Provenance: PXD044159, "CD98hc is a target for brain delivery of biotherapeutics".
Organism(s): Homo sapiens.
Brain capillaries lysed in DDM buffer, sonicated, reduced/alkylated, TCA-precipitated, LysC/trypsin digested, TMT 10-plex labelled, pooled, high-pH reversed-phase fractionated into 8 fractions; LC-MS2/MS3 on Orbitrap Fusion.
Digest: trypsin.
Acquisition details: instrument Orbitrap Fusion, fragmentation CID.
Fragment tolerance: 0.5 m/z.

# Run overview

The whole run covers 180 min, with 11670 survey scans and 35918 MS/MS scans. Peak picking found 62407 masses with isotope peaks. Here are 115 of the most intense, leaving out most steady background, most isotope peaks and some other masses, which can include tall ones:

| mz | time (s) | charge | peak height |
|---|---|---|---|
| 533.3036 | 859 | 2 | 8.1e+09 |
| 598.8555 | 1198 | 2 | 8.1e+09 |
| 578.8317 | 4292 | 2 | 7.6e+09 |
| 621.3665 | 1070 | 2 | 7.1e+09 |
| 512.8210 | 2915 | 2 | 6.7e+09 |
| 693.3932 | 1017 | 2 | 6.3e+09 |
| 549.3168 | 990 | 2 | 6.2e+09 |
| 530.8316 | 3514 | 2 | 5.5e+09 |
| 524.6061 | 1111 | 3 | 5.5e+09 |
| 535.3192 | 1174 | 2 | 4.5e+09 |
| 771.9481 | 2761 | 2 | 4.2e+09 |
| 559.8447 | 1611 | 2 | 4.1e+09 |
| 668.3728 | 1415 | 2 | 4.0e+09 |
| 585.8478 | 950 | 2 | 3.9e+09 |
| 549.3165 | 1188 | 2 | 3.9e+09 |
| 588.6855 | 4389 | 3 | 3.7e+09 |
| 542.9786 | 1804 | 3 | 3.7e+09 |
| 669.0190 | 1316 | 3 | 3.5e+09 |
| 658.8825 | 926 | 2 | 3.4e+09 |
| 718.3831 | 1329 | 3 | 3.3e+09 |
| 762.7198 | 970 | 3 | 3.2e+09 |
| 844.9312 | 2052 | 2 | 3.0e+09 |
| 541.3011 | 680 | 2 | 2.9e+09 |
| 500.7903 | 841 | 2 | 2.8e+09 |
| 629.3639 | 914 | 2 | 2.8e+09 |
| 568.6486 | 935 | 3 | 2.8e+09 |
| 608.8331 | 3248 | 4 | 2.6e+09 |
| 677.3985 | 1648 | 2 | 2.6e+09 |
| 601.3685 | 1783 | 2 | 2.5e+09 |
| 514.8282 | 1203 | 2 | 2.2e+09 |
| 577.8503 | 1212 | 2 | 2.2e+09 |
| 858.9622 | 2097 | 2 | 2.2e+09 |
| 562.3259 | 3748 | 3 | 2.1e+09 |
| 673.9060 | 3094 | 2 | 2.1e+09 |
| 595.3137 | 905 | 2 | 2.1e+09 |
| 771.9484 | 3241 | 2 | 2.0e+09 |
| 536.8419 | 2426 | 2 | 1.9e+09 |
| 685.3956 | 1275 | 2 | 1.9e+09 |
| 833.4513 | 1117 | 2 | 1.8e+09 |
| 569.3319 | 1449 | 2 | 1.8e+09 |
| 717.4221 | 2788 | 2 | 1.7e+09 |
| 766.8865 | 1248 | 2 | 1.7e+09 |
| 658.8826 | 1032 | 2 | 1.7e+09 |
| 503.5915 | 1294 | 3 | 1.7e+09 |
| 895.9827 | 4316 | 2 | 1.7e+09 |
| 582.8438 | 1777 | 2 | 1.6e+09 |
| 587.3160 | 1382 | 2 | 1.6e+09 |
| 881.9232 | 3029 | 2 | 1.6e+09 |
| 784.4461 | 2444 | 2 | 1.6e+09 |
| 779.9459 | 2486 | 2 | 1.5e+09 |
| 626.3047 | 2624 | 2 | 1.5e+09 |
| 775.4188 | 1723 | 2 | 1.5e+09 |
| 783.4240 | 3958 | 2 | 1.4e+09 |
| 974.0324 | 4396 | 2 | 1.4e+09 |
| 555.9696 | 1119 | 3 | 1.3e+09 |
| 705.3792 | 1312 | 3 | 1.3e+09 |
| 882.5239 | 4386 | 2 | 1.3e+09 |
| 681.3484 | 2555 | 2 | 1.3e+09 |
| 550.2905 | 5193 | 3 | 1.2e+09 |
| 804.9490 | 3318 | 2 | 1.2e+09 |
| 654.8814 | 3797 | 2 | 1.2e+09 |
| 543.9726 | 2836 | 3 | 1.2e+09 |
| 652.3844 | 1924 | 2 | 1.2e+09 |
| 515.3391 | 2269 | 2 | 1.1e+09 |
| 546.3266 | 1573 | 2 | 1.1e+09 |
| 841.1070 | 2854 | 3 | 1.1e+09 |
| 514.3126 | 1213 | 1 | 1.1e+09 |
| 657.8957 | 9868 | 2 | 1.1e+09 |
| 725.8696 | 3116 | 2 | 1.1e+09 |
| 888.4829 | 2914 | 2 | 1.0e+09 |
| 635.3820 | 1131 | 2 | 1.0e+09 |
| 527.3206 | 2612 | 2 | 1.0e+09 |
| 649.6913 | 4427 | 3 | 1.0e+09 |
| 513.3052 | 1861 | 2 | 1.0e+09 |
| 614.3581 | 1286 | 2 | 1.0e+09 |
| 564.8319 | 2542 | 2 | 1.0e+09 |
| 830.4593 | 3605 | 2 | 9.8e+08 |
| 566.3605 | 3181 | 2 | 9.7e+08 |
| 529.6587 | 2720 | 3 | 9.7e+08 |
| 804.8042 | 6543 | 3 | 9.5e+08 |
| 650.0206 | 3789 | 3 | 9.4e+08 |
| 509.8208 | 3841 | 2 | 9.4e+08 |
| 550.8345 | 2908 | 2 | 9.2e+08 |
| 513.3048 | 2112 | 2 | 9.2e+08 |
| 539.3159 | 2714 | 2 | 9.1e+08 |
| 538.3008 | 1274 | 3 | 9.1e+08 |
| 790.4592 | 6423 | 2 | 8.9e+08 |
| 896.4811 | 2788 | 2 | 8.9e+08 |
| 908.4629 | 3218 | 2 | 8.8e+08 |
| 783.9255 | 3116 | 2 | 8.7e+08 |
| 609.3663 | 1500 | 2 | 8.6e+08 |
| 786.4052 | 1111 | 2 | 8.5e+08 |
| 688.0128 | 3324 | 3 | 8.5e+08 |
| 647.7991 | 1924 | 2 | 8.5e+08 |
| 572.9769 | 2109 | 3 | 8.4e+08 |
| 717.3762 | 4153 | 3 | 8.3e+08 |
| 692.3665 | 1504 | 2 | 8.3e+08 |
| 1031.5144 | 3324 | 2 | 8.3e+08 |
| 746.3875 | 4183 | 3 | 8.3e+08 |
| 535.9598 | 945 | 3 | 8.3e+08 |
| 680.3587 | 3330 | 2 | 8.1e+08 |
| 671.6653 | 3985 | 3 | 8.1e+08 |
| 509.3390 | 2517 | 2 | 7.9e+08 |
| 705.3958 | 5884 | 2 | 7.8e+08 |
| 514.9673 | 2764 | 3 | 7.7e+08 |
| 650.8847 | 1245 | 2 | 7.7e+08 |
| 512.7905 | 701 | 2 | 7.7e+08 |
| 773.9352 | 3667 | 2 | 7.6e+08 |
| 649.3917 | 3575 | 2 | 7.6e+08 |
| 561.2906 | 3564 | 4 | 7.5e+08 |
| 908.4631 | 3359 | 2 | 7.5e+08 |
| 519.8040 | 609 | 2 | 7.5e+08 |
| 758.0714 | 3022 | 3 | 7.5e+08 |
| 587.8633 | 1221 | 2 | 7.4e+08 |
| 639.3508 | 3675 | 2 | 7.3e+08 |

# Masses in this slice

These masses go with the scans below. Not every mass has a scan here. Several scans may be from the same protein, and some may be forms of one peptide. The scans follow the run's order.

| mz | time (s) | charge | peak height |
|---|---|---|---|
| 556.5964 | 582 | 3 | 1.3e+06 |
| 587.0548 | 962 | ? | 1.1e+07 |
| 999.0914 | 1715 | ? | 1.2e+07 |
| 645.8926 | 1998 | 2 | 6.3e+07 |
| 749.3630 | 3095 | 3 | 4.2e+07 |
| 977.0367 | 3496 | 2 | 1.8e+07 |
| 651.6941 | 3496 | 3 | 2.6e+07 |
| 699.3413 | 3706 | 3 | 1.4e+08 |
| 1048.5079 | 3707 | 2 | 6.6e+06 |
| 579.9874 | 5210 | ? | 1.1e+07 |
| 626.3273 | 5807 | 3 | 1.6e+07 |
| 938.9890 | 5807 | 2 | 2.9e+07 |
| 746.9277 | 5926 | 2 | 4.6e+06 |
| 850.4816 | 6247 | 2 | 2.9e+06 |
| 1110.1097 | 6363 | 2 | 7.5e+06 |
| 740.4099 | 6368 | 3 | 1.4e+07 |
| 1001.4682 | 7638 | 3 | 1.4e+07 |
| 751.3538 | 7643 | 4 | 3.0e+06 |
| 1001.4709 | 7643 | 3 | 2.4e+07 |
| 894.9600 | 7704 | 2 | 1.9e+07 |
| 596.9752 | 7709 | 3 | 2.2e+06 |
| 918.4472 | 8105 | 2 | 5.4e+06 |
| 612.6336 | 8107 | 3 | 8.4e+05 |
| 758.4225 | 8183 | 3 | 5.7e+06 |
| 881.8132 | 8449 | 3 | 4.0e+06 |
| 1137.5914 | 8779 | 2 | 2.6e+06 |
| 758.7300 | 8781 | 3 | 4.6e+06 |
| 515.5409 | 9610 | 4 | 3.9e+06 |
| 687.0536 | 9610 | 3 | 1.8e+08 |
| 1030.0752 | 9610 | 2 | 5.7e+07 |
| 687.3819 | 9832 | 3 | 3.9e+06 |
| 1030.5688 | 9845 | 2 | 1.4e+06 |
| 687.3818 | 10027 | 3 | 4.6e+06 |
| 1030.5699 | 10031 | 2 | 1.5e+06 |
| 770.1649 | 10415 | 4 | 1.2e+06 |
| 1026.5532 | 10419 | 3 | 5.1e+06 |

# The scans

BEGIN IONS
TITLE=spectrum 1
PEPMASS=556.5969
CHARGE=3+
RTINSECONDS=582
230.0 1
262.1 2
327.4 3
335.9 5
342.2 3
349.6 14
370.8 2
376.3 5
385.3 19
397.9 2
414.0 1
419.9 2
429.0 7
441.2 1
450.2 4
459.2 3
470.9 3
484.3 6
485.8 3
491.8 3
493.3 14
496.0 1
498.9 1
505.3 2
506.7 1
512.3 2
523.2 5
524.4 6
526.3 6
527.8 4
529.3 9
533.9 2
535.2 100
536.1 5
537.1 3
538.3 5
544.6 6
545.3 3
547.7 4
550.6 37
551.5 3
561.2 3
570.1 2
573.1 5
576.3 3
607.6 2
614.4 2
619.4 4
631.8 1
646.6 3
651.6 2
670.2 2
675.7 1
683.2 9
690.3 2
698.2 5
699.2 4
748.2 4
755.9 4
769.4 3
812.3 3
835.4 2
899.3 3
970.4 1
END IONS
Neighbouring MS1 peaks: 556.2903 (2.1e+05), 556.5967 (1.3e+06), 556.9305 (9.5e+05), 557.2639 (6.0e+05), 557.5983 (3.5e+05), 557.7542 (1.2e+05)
Fragment ions:
523.2,y2+ +M(+15.99)K(+229.16)
683.2,y3+ +C(+57.02)
812.3,y4+ +E
899.3,y5+ +S
450.2,y5++
970.4,y6+ +A
485.8,y6++
561.2,b3+ +(+229.16)-C(+57.02)NG
698.2,b4+ +H
349.6,b4++
769.4,b5+ +A
385.3,b5++
493.3,b7++ +SE
550.6,precursor-H2O+++
Matches:
1) (+229.16)-C(+57.02)NGHASEC(+57.02)M(+15.99)K(+229.16) - high
Source protein: Laminin subunit gamma-1 (LAMC1, P11047)

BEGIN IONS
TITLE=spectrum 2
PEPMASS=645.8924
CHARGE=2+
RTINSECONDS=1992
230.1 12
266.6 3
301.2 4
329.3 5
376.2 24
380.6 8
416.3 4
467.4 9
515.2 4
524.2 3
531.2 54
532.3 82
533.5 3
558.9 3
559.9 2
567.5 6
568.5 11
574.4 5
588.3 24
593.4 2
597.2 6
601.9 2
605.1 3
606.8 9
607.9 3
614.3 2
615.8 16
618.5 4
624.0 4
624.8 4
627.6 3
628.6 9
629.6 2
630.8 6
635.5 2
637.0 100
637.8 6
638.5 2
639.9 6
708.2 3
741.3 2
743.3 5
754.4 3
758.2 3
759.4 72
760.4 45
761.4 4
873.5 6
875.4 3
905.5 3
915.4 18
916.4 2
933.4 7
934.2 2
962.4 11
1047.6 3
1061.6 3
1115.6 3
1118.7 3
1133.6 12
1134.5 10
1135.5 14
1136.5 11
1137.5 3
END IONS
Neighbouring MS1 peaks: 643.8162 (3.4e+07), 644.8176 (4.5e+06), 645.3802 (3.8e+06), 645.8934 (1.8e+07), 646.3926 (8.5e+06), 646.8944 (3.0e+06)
Fragment ions:
376.2,y1+ +K(+229.16)
532.3,y2+ +R
760.4,y4+ +LD
380.6,y4++
875.4,y5+ +D
962.4,y6+ +S
329.3,b1+ +(+229.16)-V
416.3,b2+ +S
531.2,b3+ +D
759.4,b5+ +LD
915.4,b6+ +R
515.2,y2-NH3+
743.3,y4-NH3+
741.3,b5-H2O+
301.2,a1+
637.0,precursor-H2O++
533.5,y2+ 13C
761.4,y4+ 13C
916.4,b6+ 13C
Matches:
1) (+229.16)-VSDLDRK(+229.16) - fairly high
Source protein: Laminin subunit gamma-1 (LAMC1, P11047)

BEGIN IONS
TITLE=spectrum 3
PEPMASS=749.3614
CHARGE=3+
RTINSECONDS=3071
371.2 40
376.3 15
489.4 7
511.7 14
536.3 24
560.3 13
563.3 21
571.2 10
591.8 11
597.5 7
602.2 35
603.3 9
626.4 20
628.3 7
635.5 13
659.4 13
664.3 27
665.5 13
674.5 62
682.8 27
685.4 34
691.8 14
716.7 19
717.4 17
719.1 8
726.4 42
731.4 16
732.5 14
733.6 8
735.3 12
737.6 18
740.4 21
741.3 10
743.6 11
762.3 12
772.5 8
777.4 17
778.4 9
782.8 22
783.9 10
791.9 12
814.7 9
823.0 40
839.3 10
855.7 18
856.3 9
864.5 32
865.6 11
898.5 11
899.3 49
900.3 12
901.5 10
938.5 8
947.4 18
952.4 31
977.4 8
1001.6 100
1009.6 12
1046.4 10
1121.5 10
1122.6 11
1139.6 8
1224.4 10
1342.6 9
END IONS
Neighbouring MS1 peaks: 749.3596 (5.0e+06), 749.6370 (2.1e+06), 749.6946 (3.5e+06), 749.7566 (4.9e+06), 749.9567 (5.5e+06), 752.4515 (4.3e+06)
Fragment ions:
376.3,y1+ +K(+229.16)
536.3,y2+ +C(+57.02)
664.3,y3+ +Q
777.4,y4+ +L
864.5,y5+ +S
489.4,y6++ +L
1121.5,y8+ +GS
674.5,y10++ +PE
823.0,y12++ +C(+57.02)H
602.2,b3+ +(+229.16)-PC(+57.02)D
762.3,b4+ +C(+57.02)
899.3,b5+ +H
563.3,b7++ +PE
591.8,b8++ +G
635.5,b9++ +S
691.8,b10++ +L
735.3,b11++ +S
791.9,b12++ +L
856.3,b13++ +Q
682.8,b10-H2O++
726.4,b11-H2O++
782.8,b12-H2O++
603.3,b3+ 13C
665.5,y3+ 13C
778.4,y4+ 13C
865.6,y5+ 13C
900.3,b5+ 13C
Matches:
1) (+229.16)-PC(+57.02)DC(+57.02)HPEGSLSLQC(+57.02)K(+229.16) - high
Source protein: Laminin subunit gamma-1 (LAMC1, P11047)

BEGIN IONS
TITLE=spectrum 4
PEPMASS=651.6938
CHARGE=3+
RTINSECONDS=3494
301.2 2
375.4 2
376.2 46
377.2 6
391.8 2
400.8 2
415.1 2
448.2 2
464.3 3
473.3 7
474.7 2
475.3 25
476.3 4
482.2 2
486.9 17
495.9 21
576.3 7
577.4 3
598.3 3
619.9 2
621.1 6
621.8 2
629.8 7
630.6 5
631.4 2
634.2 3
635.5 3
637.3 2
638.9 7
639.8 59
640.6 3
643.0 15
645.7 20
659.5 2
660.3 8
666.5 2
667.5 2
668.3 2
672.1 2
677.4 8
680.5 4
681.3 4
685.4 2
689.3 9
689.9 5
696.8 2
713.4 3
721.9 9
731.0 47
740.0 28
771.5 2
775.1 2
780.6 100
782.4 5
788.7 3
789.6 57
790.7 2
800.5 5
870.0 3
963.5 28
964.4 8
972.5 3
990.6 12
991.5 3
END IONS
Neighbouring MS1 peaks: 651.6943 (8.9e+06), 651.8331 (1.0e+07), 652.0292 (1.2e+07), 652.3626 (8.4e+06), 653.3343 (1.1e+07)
Fragment ions:
376.2,y1+ +K(+229.16)
475.3,y2+ +V
576.3,y3+ +T
677.4,y4+ +T
990.6,y7+ +PSE
495.9,y7++
713.4,b5+
800.5,b6+ +S
963.5,b7+ +Y
482.2,b7++
638.9,b10++ +PSE
689.3,b11++ +T
740.0,b12++ +T
789.6,b13++ +V
660.3,y4-NH3+
486.9,y7-H2O++
782.4,b6-H2O+
731.0,b12-H2O++
780.6,b13-H2O++
645.7,precursor-H2O+++
377.2,y1+ 13C
476.3,y2+ 13C
964.4,b7+ 13C
991.5,y7+ 13C
Matches:
1) (+229.16)-IAQGNSYPSETTVK(+229.16) - high
Source protein: Laminin subunit gamma-1 (LAMC1, P11047)

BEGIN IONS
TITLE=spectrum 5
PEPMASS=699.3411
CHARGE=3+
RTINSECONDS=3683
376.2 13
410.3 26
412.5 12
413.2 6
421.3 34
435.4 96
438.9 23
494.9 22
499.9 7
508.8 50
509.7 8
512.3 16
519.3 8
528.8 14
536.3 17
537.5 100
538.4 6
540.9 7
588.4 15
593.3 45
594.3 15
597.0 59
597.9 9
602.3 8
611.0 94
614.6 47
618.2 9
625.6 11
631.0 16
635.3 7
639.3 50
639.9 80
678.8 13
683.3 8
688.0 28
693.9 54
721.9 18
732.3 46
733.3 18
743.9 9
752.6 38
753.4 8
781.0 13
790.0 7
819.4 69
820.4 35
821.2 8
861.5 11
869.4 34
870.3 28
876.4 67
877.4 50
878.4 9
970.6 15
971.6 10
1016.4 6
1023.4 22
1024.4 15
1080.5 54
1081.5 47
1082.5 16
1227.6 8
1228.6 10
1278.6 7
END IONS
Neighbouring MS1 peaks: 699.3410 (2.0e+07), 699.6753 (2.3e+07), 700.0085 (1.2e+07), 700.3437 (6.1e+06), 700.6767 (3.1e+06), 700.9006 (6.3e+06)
Fragment ions:
376.2,y1+ +K(+229.16)
536.3,y2+ +C(+57.02)
593.3,y3+ +G
819.4,y5+ +PE
410.3,y5++
876.4,y6+ +G
438.9,y6++
1023.4,y7+ +F
512.3,y7++
1080.5,y8+ +G
540.9,y8++
1227.6,y9+ +F
614.6,y9++
683.3,y10++ +H
618.2,b3+ +(+229.16)-C(+57.02)EV
732.3,b4+ +N
869.4,b5+ +H
435.4,b5++
1016.4,b6+ +F
508.8,b6++
537.5,b7++ +G
611.0,b8++ +F
639.3,b9++ +G
688.0,b10++ +P
752.6,b11++ +E
781.0,b12++ +G
678.8,b10-H2O++
594.3,y3+ 13C
733.3,b4+ 13C
820.4,y5+ 13C
1024.4,y7+ 13C
Matches:
1) (+229.16)-C(+57.02)EVNHFGFGPEGC(+57.02)K(+229.16) - high
Source protein: Laminin subunit gamma-1 (LAMC1, P11047)

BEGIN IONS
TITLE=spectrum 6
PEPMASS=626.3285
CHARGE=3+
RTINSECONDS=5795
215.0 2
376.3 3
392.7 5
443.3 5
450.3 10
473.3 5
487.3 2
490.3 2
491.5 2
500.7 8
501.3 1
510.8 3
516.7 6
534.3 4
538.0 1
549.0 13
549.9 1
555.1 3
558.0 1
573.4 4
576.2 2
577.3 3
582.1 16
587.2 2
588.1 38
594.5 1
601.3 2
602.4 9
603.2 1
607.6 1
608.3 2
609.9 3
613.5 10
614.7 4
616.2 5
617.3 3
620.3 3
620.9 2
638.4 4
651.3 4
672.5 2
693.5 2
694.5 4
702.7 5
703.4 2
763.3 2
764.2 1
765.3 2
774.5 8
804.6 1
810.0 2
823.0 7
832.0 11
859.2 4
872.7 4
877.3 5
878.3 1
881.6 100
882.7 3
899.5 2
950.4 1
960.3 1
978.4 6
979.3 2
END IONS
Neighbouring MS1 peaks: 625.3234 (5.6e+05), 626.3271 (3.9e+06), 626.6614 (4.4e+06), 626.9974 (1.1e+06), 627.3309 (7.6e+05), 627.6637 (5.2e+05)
Fragment ions:
473.3,y2+ +K(+229.16)P
602.4,y3+ +E
450.3,y6++ +PSI
500.7,y7++ +T
832.0,y13++
616.2,b6+
763.3,b7+ +F
877.3,b8+ +N
978.4,b9+ +T
582.1,b11++ +PS
638.4,b12++ +I
881.6,b14++ +EK(+229.16)
549.0,y8-H2O++
603.2,y3+ 13C
878.3,b8+ 13C
979.3,b9+ 13C
Matches:
1) TLPSGC(+57.02)FNTPSIEK(+229.16)P - high
Source protein: Laminin subunit gamma-1 (LAMC1, P11047)

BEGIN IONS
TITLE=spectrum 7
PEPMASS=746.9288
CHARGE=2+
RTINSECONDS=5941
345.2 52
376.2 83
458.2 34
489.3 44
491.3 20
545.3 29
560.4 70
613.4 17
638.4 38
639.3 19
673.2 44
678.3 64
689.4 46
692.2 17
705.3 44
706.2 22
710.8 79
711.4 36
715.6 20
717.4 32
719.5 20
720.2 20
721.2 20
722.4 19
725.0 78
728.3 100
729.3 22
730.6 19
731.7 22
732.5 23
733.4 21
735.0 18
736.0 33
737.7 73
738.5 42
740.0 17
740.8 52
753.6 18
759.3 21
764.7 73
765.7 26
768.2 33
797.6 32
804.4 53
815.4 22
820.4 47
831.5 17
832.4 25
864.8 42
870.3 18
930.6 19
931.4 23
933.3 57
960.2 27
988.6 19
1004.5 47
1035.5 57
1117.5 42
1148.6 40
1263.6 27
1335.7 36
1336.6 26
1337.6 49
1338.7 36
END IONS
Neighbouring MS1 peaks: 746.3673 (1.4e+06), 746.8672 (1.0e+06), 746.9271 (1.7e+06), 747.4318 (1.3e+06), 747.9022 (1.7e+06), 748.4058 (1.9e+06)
Fragment ions:
376.2,y1+ +K(+229.16)
489.3,y2+ +L
560.4,y3+ +A
689.4,y4+ +E
820.4,y5+ +M
1035.5,y7+ +SQ
1148.6,y8+ +L
345.2,b1+ +(+229.16)-D
458.2,b2+ +L
545.3,b3+ +S
673.2,b4+ +Q
804.4,b5+ +M
933.3,b6+ +E
1004.5,b7+ +A
1117.5,b8+ +L
930.6,y6-H2O+
931.4,y6-NH3+
737.7,precursor-H2O++
Matches:
1) (+229.16)-DLSQMEALK(+229.16) - high
Source protein: Dysferlin (DYSF, O75923)

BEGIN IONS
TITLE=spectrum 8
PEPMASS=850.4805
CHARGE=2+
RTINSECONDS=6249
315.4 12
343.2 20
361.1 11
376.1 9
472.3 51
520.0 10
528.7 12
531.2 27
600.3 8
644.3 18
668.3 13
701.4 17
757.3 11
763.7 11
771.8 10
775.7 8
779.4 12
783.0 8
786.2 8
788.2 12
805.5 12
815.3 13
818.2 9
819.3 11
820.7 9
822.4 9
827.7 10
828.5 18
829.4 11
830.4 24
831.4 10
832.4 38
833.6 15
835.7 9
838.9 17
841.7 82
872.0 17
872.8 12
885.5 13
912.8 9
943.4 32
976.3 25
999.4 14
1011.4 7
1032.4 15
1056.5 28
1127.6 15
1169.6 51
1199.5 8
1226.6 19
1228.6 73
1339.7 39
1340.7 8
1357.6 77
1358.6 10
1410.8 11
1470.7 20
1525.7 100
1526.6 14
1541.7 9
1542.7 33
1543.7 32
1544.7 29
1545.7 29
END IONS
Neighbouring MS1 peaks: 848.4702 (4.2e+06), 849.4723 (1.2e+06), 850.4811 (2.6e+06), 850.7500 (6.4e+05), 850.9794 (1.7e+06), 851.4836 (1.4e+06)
Fragment ions:
361.1,y3+ +ADR
531.2,y5+ +GI
644.3,y6+ +L
757.3,y7+ +L
885.5,y8+ +Q
999.4,y9+ +N
1127.6,y10+ +Q
1228.6,y11+ +T
1357.6,y12+ +E
343.2,b1+ +(+229.16)-I
472.3,b2+ +E
701.4,b4+ +TQ
815.3,b5+ +N
943.4,b6+ +Q
1056.5,b7+ +L
1169.6,b8+ +L
1226.6,b9+ +G
1339.7,b10+ +I
1410.8,b11+ +A
1525.7,b12+ +D
841.7,precursor-H2O++
1340.7,b10+ 13C
1358.6,y12+ 13C
1526.6,b12+ 13C
Matches:
1) (+229.16)-IETQNQLLGIADR - high
Source protein: Dysferlin (DYSF, O75923)

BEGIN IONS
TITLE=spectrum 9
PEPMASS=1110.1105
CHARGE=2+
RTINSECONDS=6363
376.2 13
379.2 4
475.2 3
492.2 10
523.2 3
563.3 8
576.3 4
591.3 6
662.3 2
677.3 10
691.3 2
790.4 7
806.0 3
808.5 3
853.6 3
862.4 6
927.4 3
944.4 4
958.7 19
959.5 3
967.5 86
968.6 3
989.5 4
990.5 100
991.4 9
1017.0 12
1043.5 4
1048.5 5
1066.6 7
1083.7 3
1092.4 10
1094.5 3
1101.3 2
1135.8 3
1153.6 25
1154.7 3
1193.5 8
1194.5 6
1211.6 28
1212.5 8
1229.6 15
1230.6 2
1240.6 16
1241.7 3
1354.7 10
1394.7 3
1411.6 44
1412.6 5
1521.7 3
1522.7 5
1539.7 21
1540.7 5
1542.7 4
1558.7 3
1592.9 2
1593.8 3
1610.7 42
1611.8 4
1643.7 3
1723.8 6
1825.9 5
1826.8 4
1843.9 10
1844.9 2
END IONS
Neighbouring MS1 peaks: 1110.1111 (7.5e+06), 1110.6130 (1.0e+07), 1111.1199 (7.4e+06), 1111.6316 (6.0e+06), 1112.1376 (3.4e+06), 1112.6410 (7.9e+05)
Against scan 4, the neutral mass is about 266.15 Da heavier. Shared peaks include scan 4's y1+, y2+, y3+, y4+ and y7+. Shifted by that mass: that scan's b6+ to 1066.6 (b11+ here), b7+ to 1229.6 (b12+ here).
Fragment ions:
376.2,y1+ +K(+229.16)
475.2,y2+ +V
576.3,y3+ +T
677.3,y4+ +T
990.5,y7+ +PSE
1153.6,y8+ +Y
1240.6,y9+ +S
1354.7,y10+ +N
1411.6,y11+ +G
1539.7,y12+ +Q
1610.7,y13+ +A
806.0,y13++
1723.8,y14+ +I
862.4,y14++
967.5,y16++ +PL
1017.0,y17++ +V
808.5,b8+
1066.6,b11+ +GNS
1229.6,b12+ +Y
1542.7,b15+ +PSE
1643.7,b16+ +T
1843.9,b18+ +TV
1394.7,y11-NH3+
1521.7,y12-H2O+
1522.7,y12-NH3+
1592.9,y13-H2O+
1593.8,y13-NH3+
958.7,y16-H2O++
591.3,b6-H2O+
662.3,b7-H2O+
790.4,b8-H2O+
1048.5,b11-H2O+
1211.6,b12-H2O+
1825.9,b18-H2O+
991.4,y7+ 13C
1154.7,y8+ 13C
1230.6,b12+ 13C
1241.7,y9+ 13C
1412.6,y11+ 13C
1540.7,y12+ 13C
1611.8,y13+ 13C
1844.9,b18+ 13C
Matches:
1) VSVPLIAQGNSYPSETTVK(+229.16) - high
Source protein: Laminin subunit gamma-1 (LAMC1, P11047)

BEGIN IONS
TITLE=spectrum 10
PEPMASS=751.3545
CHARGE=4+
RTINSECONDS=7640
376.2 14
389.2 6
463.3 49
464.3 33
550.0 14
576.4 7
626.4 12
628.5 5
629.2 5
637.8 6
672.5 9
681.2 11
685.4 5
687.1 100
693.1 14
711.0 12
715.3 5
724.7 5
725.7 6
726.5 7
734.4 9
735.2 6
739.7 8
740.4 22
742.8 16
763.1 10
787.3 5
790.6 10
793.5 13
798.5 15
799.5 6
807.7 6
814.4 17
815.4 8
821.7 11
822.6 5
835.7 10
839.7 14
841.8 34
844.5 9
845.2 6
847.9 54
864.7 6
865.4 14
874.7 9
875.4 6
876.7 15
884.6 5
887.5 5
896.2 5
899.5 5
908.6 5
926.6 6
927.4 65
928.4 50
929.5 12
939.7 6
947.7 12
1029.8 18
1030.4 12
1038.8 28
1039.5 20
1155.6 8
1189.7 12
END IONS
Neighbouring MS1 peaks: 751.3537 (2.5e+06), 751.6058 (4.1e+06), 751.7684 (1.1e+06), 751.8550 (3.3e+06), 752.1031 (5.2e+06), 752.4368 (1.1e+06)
Fragment ions:
376.2,y1+ +K(+229.16)
463.3,y2+ +S
626.4,y3+ +Y
637.8,y9++
681.2,y10++ +S
763.1,y11++ +Y
844.5,y12++ +Y
908.6,y13++ +Q
1038.8,y15++ +PY
814.4,b5+
927.4,b6+ +I
821.7,b11++
815.4,b5+ 13C
Matches:
1) (+229.16)-EDGPWIPYQYYSGSC(+57.02)ENTYSK(+229.16) - high
Source protein: Laminin subunit gamma-1 (LAMC1, P11047)

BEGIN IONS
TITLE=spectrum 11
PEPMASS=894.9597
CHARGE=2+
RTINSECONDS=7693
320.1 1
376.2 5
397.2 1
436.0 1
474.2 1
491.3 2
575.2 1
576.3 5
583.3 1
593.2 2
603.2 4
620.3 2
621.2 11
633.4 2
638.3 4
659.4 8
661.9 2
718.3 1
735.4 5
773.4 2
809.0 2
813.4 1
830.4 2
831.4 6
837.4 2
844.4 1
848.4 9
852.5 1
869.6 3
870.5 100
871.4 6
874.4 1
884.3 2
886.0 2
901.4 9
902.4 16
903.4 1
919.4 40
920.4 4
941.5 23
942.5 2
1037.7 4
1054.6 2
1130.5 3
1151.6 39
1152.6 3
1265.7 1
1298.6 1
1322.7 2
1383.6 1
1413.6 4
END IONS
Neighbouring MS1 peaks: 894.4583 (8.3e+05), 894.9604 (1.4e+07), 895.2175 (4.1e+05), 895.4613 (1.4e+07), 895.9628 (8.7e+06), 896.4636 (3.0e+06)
Fragment ions:
376.2,y1+ +K(+229.16)
491.3,y2+ +D
659.4,y4+ +PA
773.4,y5+ +N
870.5,y6+ +P
941.5,y7+ +A
1151.6,y9+ +PL
576.3,y9++
661.9,y11++ +GN
837.4,y14++ +GFF
320.1,b3+ +DGF
638.3,b6+ +FGN
848.4,b8+ +PL
919.4,b9+ +A
1130.5,b11+ +PN
1298.6,b13+ +PA
1413.6,b14+ +D
620.3,b6-H2O+
621.2,b6-NH3+
830.4,b8-H2O+
831.4,b8-NH3+
901.4,b9-H2O+
902.4,b9-NH3+
871.4,y6+ 13C
903.4,b9-NH3+ 13C
920.4,b9+ 13C
942.5,y7+ 13C
1152.6,y9+ 13C
Matches:
1) DGFFGNPLAPNPADK(+229.16) - high
Source protein: Laminin subunit gamma-1 (LAMC1, P11047)

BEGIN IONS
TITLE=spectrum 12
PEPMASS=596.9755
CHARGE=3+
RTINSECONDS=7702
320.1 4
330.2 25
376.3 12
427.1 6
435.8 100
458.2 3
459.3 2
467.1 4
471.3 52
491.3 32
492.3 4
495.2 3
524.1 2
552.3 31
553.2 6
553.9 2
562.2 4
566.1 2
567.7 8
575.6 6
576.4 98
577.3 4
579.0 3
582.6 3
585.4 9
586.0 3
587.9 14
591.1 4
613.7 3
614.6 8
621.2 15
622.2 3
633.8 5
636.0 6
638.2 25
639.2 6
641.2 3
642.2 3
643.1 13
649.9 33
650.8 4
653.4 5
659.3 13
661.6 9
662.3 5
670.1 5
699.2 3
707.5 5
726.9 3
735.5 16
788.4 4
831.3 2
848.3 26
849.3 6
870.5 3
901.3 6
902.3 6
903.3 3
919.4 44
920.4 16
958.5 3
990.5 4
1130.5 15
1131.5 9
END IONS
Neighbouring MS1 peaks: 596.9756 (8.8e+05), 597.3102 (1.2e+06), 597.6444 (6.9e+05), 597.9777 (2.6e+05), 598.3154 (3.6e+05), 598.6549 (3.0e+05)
Same neutral mass as scan 11, at another charge and at about the same time. Shared peaks include scan 11's b9+, b11+, y1+, y2+, y4+, y6+, y9++ and y11++.
Fragment ions:
376.3,y1+ +K(+229.16)
491.3,y2+ +D
562.2,y3+ +A
659.3,y4+ +P
330.2,y4++
870.5,y6+ +PN
435.8,y6++
471.3,y7++ +A
576.4,y9++ +PL
661.6,y11++ +GN
735.5,y12++ +F
320.1,b3+ +DGF
467.1,b4+ +F
638.2,b6+ +GN
848.3,b8+ +PL
919.4,b9+ +A
1130.5,b11+ +PN
614.6,b12++ +P
649.9,b13++ +A
621.2,b6-NH3+
901.3,b9-H2O+
492.3,y2+ 13C
622.2,b6-NH3+ 13C
639.2,b6+ 13C
849.3,b8+ 13C
920.4,b9+ 13C
1131.5,b11+ 13C
Matches:
1) DGFFGNPLAPNPADK(+229.16) - high
Source protein: Laminin subunit gamma-1 (LAMC1, P11047)

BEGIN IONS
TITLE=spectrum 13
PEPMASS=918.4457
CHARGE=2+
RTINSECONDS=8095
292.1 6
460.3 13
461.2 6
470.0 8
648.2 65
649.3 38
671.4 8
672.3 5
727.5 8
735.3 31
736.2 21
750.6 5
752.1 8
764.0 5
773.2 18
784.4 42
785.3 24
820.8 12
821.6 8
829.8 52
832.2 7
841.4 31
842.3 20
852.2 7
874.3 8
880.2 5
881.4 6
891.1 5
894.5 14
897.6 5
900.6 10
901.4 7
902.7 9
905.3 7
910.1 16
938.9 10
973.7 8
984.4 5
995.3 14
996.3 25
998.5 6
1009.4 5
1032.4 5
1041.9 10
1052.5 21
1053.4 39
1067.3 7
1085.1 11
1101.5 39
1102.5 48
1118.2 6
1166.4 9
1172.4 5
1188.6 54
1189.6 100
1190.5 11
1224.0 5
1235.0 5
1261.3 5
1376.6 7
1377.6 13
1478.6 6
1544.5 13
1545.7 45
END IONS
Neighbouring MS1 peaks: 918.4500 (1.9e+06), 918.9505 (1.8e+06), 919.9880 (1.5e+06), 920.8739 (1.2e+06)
Fragment ions:
292.1,y2+ +LC(+57.02)
648.2,y5+ +PC(+57.02)V
735.3,y6+ +S
995.3,y8+ +PY
1052.5,y9+ +G
1376.6,y12+ +PNL
460.3,b2+ +(+229.16)-ET
671.4,b4+ +PN
784.4,b5+ +L
841.4,b6+ +G
1101.5,b8+ +PY
1188.6,b9+ +S
785.3,b5+ 13C
842.3,b6+ 13C
Matches:
1) (+229.16)-ETPNLGPYSPC(+57.02)VLC(+57.02) - high
Source protein: Laminin subunit gamma-1 (LAMC1, P11047)

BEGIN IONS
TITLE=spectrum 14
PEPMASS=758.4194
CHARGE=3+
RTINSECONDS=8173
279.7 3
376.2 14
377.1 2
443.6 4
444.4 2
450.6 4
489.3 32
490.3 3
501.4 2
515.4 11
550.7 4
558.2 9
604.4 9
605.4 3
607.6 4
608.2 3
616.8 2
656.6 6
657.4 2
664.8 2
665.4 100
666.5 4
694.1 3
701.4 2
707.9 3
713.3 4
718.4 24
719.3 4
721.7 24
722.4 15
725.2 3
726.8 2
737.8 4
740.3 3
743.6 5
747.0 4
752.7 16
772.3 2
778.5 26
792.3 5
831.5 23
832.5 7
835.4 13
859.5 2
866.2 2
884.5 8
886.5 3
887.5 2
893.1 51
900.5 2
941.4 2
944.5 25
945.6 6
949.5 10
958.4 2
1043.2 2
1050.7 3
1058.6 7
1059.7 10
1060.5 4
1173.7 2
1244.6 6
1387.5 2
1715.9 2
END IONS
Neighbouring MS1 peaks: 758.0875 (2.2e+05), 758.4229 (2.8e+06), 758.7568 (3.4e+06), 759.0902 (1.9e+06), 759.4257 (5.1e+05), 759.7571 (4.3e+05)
Fragment ions:
376.2,y1+ +K(+229.16)
489.3,y2+ +L
604.4,y3+ +N(+0.98)
718.4,y4+ +N
831.5,y5+ +L
944.5,y6+ +I
1059.7,y7+ +D
1173.7,y8+ +N
1244.6,y9+ +A
1715.9,y13+
558.2,b3+ +(+229.16)-GRD
279.7,b3++
772.3,b5+ +TL
900.5,b6+ +Q
515.4,b7++ +E
550.7,b8++ +A
665.4,b10++ +ND
721.7,b11++ +I
778.5,b12++ +L
835.4,b13++ +N
893.1,b14++ +N(+0.98)
949.5,b15++ +L
701.4,y4-NH3+
752.7,precursor-H2O+++
377.1,y1+ 13C
490.3,y2+ 13C
605.4,y3+ 13C
719.3,y4+ 13C
832.5,y5+ 13C
945.6,y6+ 13C
1060.5,y7+ 13C
Matches:
1) (+229.16)-GRDTLQEANDILNN(+0.98)LK(+229.16) - high
Source protein: Laminin subunit gamma-1 (LAMC1, P11047)

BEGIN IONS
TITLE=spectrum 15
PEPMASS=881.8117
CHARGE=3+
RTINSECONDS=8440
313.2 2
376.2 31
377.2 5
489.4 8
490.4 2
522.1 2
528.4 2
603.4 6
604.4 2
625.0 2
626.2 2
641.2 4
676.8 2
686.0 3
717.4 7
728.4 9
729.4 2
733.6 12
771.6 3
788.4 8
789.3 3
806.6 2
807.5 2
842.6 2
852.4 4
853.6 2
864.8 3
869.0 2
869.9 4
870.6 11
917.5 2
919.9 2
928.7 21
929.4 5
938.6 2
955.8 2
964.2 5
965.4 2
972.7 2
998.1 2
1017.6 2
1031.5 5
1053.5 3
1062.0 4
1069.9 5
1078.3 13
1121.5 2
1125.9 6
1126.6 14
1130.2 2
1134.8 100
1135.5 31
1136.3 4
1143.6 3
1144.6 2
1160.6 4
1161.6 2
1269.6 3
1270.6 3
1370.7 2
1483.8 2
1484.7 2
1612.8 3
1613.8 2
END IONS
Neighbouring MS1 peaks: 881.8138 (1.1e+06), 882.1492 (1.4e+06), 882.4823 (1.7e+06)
Fragment ions:
376.2,y1+ +K(+229.16)
489.4,y2+ +I
603.4,y3+ +N
717.4,y4+ +N
788.4,y5+ +A
917.5,y6+ +E
1031.5,y7+ +N
1160.6,y8+ +E
641.2,b4+
728.4,b5+ +S
938.6,b7+ +PL
1053.5,b8+ +D
1269.6,b10+ +SE
1370.7,b11+ +T
686.0,b11++
1483.8,b12+ +L
1612.8,b13+ +E
928.7,b15++ +NE
1078.3,b18++ +ANN
1134.8,b19++ +I
1143.6,y8-NH3+
807.5,b6-H2O+
733.6,b12-H2O++
377.2,y1+ 13C
490.4,y2+ 13C
604.4,y3+ 13C
729.4,b5+ 13C
789.3,y5+ 13C
1144.6,y8-NH3+ 13C
1161.6,y8+ 13C
1613.8,b13+ 13C
Matches:
1) (+229.16)-VAQLSPLDSETLENEANNIK(+229.16) - high
Source protein: Laminin subunit gamma-1 (LAMC1, P11047)

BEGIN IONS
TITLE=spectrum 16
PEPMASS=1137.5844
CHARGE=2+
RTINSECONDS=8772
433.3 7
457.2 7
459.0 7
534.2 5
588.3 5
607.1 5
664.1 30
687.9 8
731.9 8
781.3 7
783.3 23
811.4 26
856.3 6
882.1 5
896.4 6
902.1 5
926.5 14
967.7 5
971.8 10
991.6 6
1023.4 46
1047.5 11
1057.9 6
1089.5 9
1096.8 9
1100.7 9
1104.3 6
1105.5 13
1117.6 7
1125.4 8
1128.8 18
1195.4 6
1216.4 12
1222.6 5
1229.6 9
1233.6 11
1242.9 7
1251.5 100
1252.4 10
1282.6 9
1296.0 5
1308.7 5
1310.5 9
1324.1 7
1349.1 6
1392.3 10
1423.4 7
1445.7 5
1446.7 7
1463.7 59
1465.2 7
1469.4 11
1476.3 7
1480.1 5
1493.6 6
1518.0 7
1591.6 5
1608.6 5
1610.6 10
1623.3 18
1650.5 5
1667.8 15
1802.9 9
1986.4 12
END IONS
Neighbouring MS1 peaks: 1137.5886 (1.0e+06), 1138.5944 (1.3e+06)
Fragment ions:
433.3,y2+ +GK(+229.16)
534.2,y3+ +T
991.6,y7+
1251.5,y9+ +PY
1463.7,y11+ +PD
1610.6,y12+ +F
1667.8,y13+ +G
607.1,b3+ +(+229.16)-EFT
664.1,b4+ +G
811.4,b5+ +F
1023.4,b7+ +PD
1233.6,y9-H2O+
1445.7,y11-H2O+
1446.7,y11-NH3+
1608.6,b12-H2O+
783.3,a5+
1128.8,precursor-H2O++
1252.4,y9+ 13C
Matches:
1) (+229.16)-EFTGFPDPYTELNTGK(+229.16) - fairly high
Source protein: Dysferlin (DYSF, O75923)

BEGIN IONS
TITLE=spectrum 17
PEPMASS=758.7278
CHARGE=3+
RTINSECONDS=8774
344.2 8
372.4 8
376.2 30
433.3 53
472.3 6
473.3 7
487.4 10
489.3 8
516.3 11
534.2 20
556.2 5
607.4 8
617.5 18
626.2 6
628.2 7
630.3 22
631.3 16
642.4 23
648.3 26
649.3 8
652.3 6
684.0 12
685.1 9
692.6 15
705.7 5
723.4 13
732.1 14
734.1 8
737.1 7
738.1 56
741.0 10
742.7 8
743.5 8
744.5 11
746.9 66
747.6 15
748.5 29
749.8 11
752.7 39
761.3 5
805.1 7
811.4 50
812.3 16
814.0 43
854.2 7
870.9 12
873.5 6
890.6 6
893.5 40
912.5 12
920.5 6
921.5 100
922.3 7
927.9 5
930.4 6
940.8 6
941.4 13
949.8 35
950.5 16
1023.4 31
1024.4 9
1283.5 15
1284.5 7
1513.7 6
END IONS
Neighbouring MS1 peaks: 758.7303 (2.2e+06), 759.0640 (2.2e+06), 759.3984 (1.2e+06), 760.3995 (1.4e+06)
Same neutral mass as scan 16, at another charge and at about the same time. The peaks in common include scan 16's b3+, b5+, b7+, y2+ and y3+.
Fragment ions:
376.2,y1+ +K(+229.16)
433.3,y2+ +G
534.2,y3+ +T
648.3,y4+ +N
761.3,y5+ +L
626.2,y9++
732.1,y11++ +PD
607.4,b3+ +(+229.16)-EFT
811.4,b5+ +GF
1023.4,b7+ +PD
1283.5,b9+ +PY
642.4,b9++
692.6,b10++ +T
1513.7,b11+ +E
814.0,b12++ +L
870.9,b13++ +N
921.5,b14++ +T
949.8,b15++ +G
516.3,y3-H2O+
630.3,y4-H2O+
744.5,y5-NH3+
873.5,y6-NH3+
723.4,y11-H2O++
748.5,b11-H2O++
912.5,b14-H2O++
940.8,b15-H2O++
684.0,y10++ or b10-H2O++
752.7,precursor-H2O+++
649.3,y4+ 13C
812.3,b5+ 13C
1024.4,b7+ 13C
1284.5,b9+ 13C
Matches:
1) (+229.16)-EFTGFPDPYTELNTGK(+229.16) - high
Source protein: Dysferlin (DYSF, O75923)

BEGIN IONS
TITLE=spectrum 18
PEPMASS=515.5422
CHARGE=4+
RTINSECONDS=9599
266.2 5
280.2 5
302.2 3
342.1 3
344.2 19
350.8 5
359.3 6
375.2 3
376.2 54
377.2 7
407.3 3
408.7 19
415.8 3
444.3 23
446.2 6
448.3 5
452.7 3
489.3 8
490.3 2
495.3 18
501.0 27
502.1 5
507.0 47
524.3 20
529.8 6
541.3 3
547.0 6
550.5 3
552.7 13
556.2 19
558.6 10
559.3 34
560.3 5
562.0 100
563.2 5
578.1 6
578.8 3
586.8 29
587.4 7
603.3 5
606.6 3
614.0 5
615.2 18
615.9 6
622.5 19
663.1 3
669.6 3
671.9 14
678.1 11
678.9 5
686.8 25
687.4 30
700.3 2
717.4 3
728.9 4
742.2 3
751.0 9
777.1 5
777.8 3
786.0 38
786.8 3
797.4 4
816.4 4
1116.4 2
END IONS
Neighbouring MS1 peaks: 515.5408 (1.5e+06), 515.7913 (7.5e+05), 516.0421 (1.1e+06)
Against scan 14, the neutral mass is about 214.10 Da lighter. The peaks in common include scan 14's y1+ and y2+. Shifted by that mass, divided by the ion's charge: that scan's b7++ to 408.7 (b5++ here), b10++ to 558.6 (b8++ here), b14++ to 786.0 (b12++ here).
Fragment ions:
376.2,y1+ +K(+229.16)
489.3,y2+ +L
603.3,y3+ +N
717.4,y4+ +N
529.8,y7++ +DIL
586.8,y8++ +N
622.5,y9++ +A
686.8,y10++ +E
751.0,y11++ +Q
446.2,b2+ +(+229.16)-DT
559.3,b3+ +L
687.4,b4+ +Q
344.2,b4++
816.4,b5+ +E
408.7,b5++
444.3,b6++ +A
1116.4,b8+ +ND
558.6,b8++
615.2,b9++ +I
671.9,b10++ +L
728.9,b11++ +N
786.0,b12++ +N
700.3,y4-NH3+
678.1,y10-H2O++
541.3,b3-H2O+
377.2,y1+ 13C
490.3,y2+ 13C
560.3,b3+ 13C
Matches:
1) (+229.16)-DTLQEANDILNNLK(+229.16) - high
Source protein: Laminin subunit gamma-1 (LAMC1, P11047)

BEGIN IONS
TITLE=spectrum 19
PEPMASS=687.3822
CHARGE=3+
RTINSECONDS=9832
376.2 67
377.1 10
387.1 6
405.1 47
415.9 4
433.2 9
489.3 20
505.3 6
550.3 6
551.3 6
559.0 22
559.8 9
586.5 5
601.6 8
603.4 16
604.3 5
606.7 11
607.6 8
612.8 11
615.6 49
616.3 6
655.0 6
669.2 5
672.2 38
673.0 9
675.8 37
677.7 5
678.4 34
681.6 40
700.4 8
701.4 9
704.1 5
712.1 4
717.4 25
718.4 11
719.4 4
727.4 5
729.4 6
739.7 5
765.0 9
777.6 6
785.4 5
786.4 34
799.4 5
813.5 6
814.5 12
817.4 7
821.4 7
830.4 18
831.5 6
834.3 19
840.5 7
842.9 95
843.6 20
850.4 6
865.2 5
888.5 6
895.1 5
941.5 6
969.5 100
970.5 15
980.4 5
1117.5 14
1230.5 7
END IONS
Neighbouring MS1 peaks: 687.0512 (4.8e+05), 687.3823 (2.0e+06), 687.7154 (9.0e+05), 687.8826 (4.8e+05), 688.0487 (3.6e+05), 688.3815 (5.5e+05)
Compared with scan 18, the neutral mass is about 0.99 Da heavier. The peaks in common include scan 18's b9++, b10++, b11++, b12++, y1+, y2+, y3+ and y4+.
Fragment ions:
376.2,y1+ +K(+229.16)
489.3,y2+ +L
603.4,y3+ +N
717.4,y4+ +N
830.4,y5+ +L
415.9,y5++
817.4,b5+
888.5,b6+ +A
1117.5,b8+ +ND
559.8,b8++
1230.5,b9+ +I
615.6,b9++
672.2,b10++ +L
729.4,b11++ +N
786.4,b12++ +N
842.9,b13++ +L
700.4,y4-NH3+
813.5,y5-NH3+
606.7,b9-H2O++
681.6,precursor-H2O+++
377.1,y1+ 13C
604.3,y3+ 13C
718.4,y4+ 13C
831.5,y5+ 13C
Matches:
1) (+229.16)-DTLQ(+0.98)EANDILNNLK(+229.16) - medium
2) (+229.16)-DTLQEAN(+0.98)DILNNLK(+229.16) - very low
Source protein: Laminin subunit gamma-1 (LAMC1, P11047)

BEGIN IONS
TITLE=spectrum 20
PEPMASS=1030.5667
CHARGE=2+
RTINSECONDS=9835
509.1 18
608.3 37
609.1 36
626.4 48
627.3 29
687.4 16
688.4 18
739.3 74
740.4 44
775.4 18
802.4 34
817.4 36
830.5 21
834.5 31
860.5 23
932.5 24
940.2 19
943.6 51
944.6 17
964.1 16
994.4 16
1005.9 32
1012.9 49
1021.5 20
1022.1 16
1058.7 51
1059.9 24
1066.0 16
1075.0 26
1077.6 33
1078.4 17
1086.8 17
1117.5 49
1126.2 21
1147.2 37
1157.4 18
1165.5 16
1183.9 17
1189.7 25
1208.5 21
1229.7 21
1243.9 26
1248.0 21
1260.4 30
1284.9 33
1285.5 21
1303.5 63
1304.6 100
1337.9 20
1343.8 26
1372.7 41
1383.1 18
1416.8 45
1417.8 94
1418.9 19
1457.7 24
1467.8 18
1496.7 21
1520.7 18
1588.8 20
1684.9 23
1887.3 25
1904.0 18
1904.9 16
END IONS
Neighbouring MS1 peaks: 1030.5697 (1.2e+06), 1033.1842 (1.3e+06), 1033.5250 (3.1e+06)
Fragment ions:
830.5,y5+
943.6,y6+ +I
1058.7,y7+ +D
1372.7,y10+ +EAN
687.4,y10++
688.4,b4+
817.4,b5+ +E
1117.5,b8+ +AND
1343.8,b10+ +IL
1457.7,b11+ +N
1684.9,b13+ +NL
860.5,a6+
1021.5,precursor-H2O++
944.6,y6+ 13C
Matches:
1) (+229.16)-DTLQ(+0.98)EANDILNNLK(+229.16) - fairly high
Source protein: Laminin subunit gamma-1 (LAMC1, P11047)

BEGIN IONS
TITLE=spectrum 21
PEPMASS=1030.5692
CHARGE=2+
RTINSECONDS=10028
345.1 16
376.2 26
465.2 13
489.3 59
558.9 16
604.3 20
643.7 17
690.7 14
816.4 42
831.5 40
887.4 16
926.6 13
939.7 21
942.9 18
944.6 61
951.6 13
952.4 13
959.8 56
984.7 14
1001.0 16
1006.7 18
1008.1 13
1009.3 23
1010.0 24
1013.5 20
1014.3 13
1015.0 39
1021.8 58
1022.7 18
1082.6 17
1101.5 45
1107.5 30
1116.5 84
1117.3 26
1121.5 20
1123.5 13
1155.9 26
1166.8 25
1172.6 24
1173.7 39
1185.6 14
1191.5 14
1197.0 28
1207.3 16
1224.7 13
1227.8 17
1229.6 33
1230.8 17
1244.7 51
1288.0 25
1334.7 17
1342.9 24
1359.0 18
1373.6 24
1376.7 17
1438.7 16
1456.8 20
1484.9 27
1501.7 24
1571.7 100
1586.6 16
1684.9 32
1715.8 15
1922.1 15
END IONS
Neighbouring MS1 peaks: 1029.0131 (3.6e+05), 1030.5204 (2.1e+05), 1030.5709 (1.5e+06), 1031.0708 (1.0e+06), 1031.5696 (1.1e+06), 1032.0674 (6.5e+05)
Against scan 18, the neutral mass is about 0.98 Da heavier. Shared peaks include scan 18's b5+, b8+, y1+ and y2+.
Fragment ions:
376.2,y1+ +K(+229.16)
489.3,y2+ +L
604.3,y3+ +N(+0.98)
831.5,y5+ +LN
944.6,y6+ +I
1173.7,y8+ +ND
1244.7,y9+ +A
1373.6,y10+ +E
1501.7,y11+ +Q
1715.8,y13+ +TL
345.1,b1+ +(+229.16)-D
816.4,b5+
887.4,b6+ +A
1116.5,b8+ +ND
1229.6,b9+ +I
1456.8,b11+ +LN
1571.7,b12+ +N(+0.98)
1684.9,b13+ +L
926.6,y6-H2O+
1438.7,b11-H2O+
1021.8,precursor-H2O++
1117.3,b8+ 13C
Matches:
1) (+229.16)-DTLQEANDILNN(+0.98)LK(+229.16) - high
Source protein: Laminin subunit gamma-1 (LAMC1, P11047)

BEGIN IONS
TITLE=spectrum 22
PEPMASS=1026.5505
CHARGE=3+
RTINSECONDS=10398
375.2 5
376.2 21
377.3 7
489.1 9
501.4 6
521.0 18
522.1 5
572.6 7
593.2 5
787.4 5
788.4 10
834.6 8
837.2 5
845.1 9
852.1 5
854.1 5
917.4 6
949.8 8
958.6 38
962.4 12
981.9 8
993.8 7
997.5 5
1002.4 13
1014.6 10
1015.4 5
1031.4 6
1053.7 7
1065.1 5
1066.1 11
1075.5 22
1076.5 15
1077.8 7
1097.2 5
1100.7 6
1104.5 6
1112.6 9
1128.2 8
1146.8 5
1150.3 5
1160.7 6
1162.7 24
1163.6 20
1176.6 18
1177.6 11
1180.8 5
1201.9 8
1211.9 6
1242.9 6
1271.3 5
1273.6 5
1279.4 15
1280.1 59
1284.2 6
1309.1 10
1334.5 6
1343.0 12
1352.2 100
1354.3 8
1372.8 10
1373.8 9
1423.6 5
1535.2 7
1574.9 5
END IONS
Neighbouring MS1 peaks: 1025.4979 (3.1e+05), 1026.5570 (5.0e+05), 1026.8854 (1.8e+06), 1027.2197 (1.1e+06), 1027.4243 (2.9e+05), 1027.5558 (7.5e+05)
Relative to scan 15, this peptide measures about 434.22 Da heavier. Shared peaks include scan 15's y1+, y2+, y5+, y6+, y7+ and y8+. Shifted by that mass, divided by the ion's charge: scan 15's b4+ to 1075.5 (b8+ here), b5+ to 1162.7 (b9+ here), b7+ to 1372.8 (b11+ here), b19++ to 1352.2 (b23++ here).
Fragment ions:
376.2,y1+ +K(+229.16)
489.1,y2+ +I
788.4,y5+ +ANN
917.4,y6+ +E
1031.4,y7+ +N
1160.7,y8+ +E
1273.6,y9+ +L
958.6,y15++
1002.4,y16++ +S
834.6,b6+
962.4,b7+ +Q
1075.5,b8+ +L
1162.7,b9+ +S
1372.8,b11+ +PL
1574.9,b13+ +DS
1352.2,b23++
377.3,y1+ 13C
1076.5,b8+ 13C
1163.6,b9+ 13C
1373.8,b11+ 13C
Matches:
1) (+229.16)-IYASVAQLSPLDSETLENEANNIK(+229.16) - high
Source protein: Laminin subunit gamma-1 (LAMC1, P11047)

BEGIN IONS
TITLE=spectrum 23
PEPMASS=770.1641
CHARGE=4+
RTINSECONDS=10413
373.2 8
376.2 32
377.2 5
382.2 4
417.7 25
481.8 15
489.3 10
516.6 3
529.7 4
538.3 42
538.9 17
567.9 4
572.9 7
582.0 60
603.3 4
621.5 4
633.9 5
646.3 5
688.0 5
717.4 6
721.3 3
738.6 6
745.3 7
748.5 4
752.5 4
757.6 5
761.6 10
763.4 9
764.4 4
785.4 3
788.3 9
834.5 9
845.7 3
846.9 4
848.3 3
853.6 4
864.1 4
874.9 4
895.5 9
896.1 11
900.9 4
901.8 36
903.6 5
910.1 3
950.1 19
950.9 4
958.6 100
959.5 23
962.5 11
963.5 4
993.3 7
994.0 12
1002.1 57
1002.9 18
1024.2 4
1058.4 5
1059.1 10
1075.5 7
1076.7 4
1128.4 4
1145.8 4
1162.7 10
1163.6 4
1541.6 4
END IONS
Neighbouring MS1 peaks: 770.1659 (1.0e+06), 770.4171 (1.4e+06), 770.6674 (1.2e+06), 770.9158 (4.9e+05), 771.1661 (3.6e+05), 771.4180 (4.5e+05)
The same neutral mass as scan 22, in a different charge state and at about the same time. The peaks in common include scan 22's b6+, b7+, b8+, b9+, y1+, y2+, y15++ and y16++.
Fragment ions:
376.2,y1+ +K(+229.16)
489.3,y2+ +I
603.3,y3+ +N
717.4,y4+ +N
688.0,y10++
752.5,y11++ +E
910.1,y14++ +LDS
958.6,y15++ +P
1002.1,y16++ +S
763.4,b5+
834.5,b6+ +A
417.7,b6++
962.5,b7+ +Q
481.8,b7++
1075.5,b8+ +L
538.3,b8++
1162.7,b9+ +S
582.0,b9++
900.9,y14-H2O++
646.3,b4-H2O+
745.3,b5-H2O+
788.3,b13++ or y5+
377.2,y1+ 13C
764.4,b5+ 13C
963.5,b7+ 13C
1076.7,b8+ 13C
1163.6,b9+ 13C
Matches:
1) (+229.16)-IYASVAQLSPLDSETLENEANNIK(+229.16) - high
Source protein: Laminin subunit gamma-1 (LAMC1, P11047)

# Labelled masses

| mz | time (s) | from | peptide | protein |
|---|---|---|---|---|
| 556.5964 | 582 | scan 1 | (+229.16)-C(+57.02)NGHASEC(+57.02)M(+15.99)K(+229.16) | LAMC1 |
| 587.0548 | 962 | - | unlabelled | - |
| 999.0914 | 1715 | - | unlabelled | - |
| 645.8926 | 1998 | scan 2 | (+229.16)-VSDLDRK(+229.16) | LAMC1 |
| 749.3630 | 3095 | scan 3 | (+229.16)-PC(+57.02)DC(+57.02)HPEGSLSLQC(+57.02)K(+229.16) | LAMC1 |
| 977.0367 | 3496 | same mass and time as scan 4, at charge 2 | (+229.16)-IAQGNSYPSETTVK(+229.16) | LAMC1 |
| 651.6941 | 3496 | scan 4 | (+229.16)-IAQGNSYPSETTVK(+229.16) | LAMC1 |
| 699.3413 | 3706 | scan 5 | (+229.16)-C(+57.02)EVNHFGFGPEGC(+57.02)K(+229.16) | LAMC1 |
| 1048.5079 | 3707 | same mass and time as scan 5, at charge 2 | (+229.16)-C(+57.02)EVNHFGFGPEGC(+57.02)K(+229.16) | LAMC1 |
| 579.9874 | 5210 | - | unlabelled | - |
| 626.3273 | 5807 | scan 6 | TLPSGC(+57.02)FNTPSIEK(+229.16)P | LAMC1 |
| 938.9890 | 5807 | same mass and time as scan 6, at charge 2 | TLPSGC(+57.02)FNTPSIEK(+229.16)P | LAMC1 |
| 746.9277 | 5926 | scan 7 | (+229.16)-DLSQMEALK(+229.16) | DYSF |
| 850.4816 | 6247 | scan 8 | (+229.16)-IETQNQLLGIADR | DYSF |
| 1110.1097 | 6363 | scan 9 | VSVPLIAQGNSYPSETTVK(+229.16) | LAMC1 |
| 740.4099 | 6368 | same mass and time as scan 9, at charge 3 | VSVPLIAQGNSYPSETTVK(+229.16) | LAMC1 |
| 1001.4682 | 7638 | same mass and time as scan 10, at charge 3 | (+229.16)-EDGPWIPYQYYSGSC(+57.02)ENTYSK(+229.16) | LAMC1 |
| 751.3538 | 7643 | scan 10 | (+229.16)-EDGPWIPYQYYSGSC(+57.02)ENTYSK(+229.16) | LAMC1 |
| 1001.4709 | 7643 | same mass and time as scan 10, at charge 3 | (+229.16)-EDGPWIPYQYYSGSC(+57.02)ENTYSK(+229.16) | LAMC1 |
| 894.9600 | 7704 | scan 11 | DGFFGNPLAPNPADK(+229.16) | LAMC1 |
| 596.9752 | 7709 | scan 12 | DGFFGNPLAPNPADK(+229.16) | LAMC1 |
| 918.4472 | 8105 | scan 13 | (+229.16)-ETPNLGPYSPC(+57.02)VLC(+57.02) | LAMC1 |
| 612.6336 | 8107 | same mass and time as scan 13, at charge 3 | (+229.16)-ETPNLGPYSPC(+57.02)VLC(+57.02) | LAMC1 |
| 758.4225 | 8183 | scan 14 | (+229.16)-GRDTLQEANDILNN(+0.98)LK(+229.16) | LAMC1 |
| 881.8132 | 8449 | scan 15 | (+229.16)-VAQLSPLDSETLENEANNIK(+229.16) | LAMC1 |
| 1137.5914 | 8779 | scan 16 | (+229.16)-EFTGFPDPYTELNTGK(+229.16) | DYSF |
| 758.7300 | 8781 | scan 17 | (+229.16)-EFTGFPDPYTELNTGK(+229.16) | DYSF |
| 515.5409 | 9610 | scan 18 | (+229.16)-DTLQEANDILNNLK(+229.16) | LAMC1 |
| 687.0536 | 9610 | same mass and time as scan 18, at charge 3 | (+229.16)-DTLQEANDILNNLK(+229.16) | LAMC1 |
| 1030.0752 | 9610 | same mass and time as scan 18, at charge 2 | (+229.16)-DTLQEANDILNNLK(+229.16) | LAMC1 |
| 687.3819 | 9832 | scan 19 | (+229.16)-DTLQ(+0.98)EANDILNNLK(+229.16) (site uncertain) | LAMC1 |
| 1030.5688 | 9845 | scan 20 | (+229.16)-DTLQ(+0.98)EANDILNNLK(+229.16) | LAMC1 |
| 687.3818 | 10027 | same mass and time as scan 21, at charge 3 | (+229.16)-DTLQEANDILNN(+0.98)LK(+229.16) | LAMC1 |
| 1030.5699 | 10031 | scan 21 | (+229.16)-DTLQEANDILNN(+0.98)LK(+229.16) | LAMC1 |
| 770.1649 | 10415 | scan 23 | (+229.16)-IYASVAQLSPLDSETLENEANNIK(+229.16) | LAMC1 |
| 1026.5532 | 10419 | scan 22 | (+229.16)-IYASVAQLSPLDSETLENEANNIK(+229.16) | LAMC1 |

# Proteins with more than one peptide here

- Scans 1, 2, 3, 4, 5, 6, 9, 10, 11, 12, 13, 14, 15, 18, 19, 20, 21, 22 and 23: 14 peptides of Laminin subunit gamma-1 (LAMC1, P11047). These scans cover residues 168-188, 288-297, 604-622, 711-724, 866-880, 968-996, 1267-1290, 1356-1371, 1551-1557 and 1595-1609 of its 1609 residues.
- Scans 7, 8, 16 and 17: 3 peptides of Dysferlin (DYSF, O75923). These scans cover residues 531-546, 672-684 and 1049-1057 of its 2080 residues.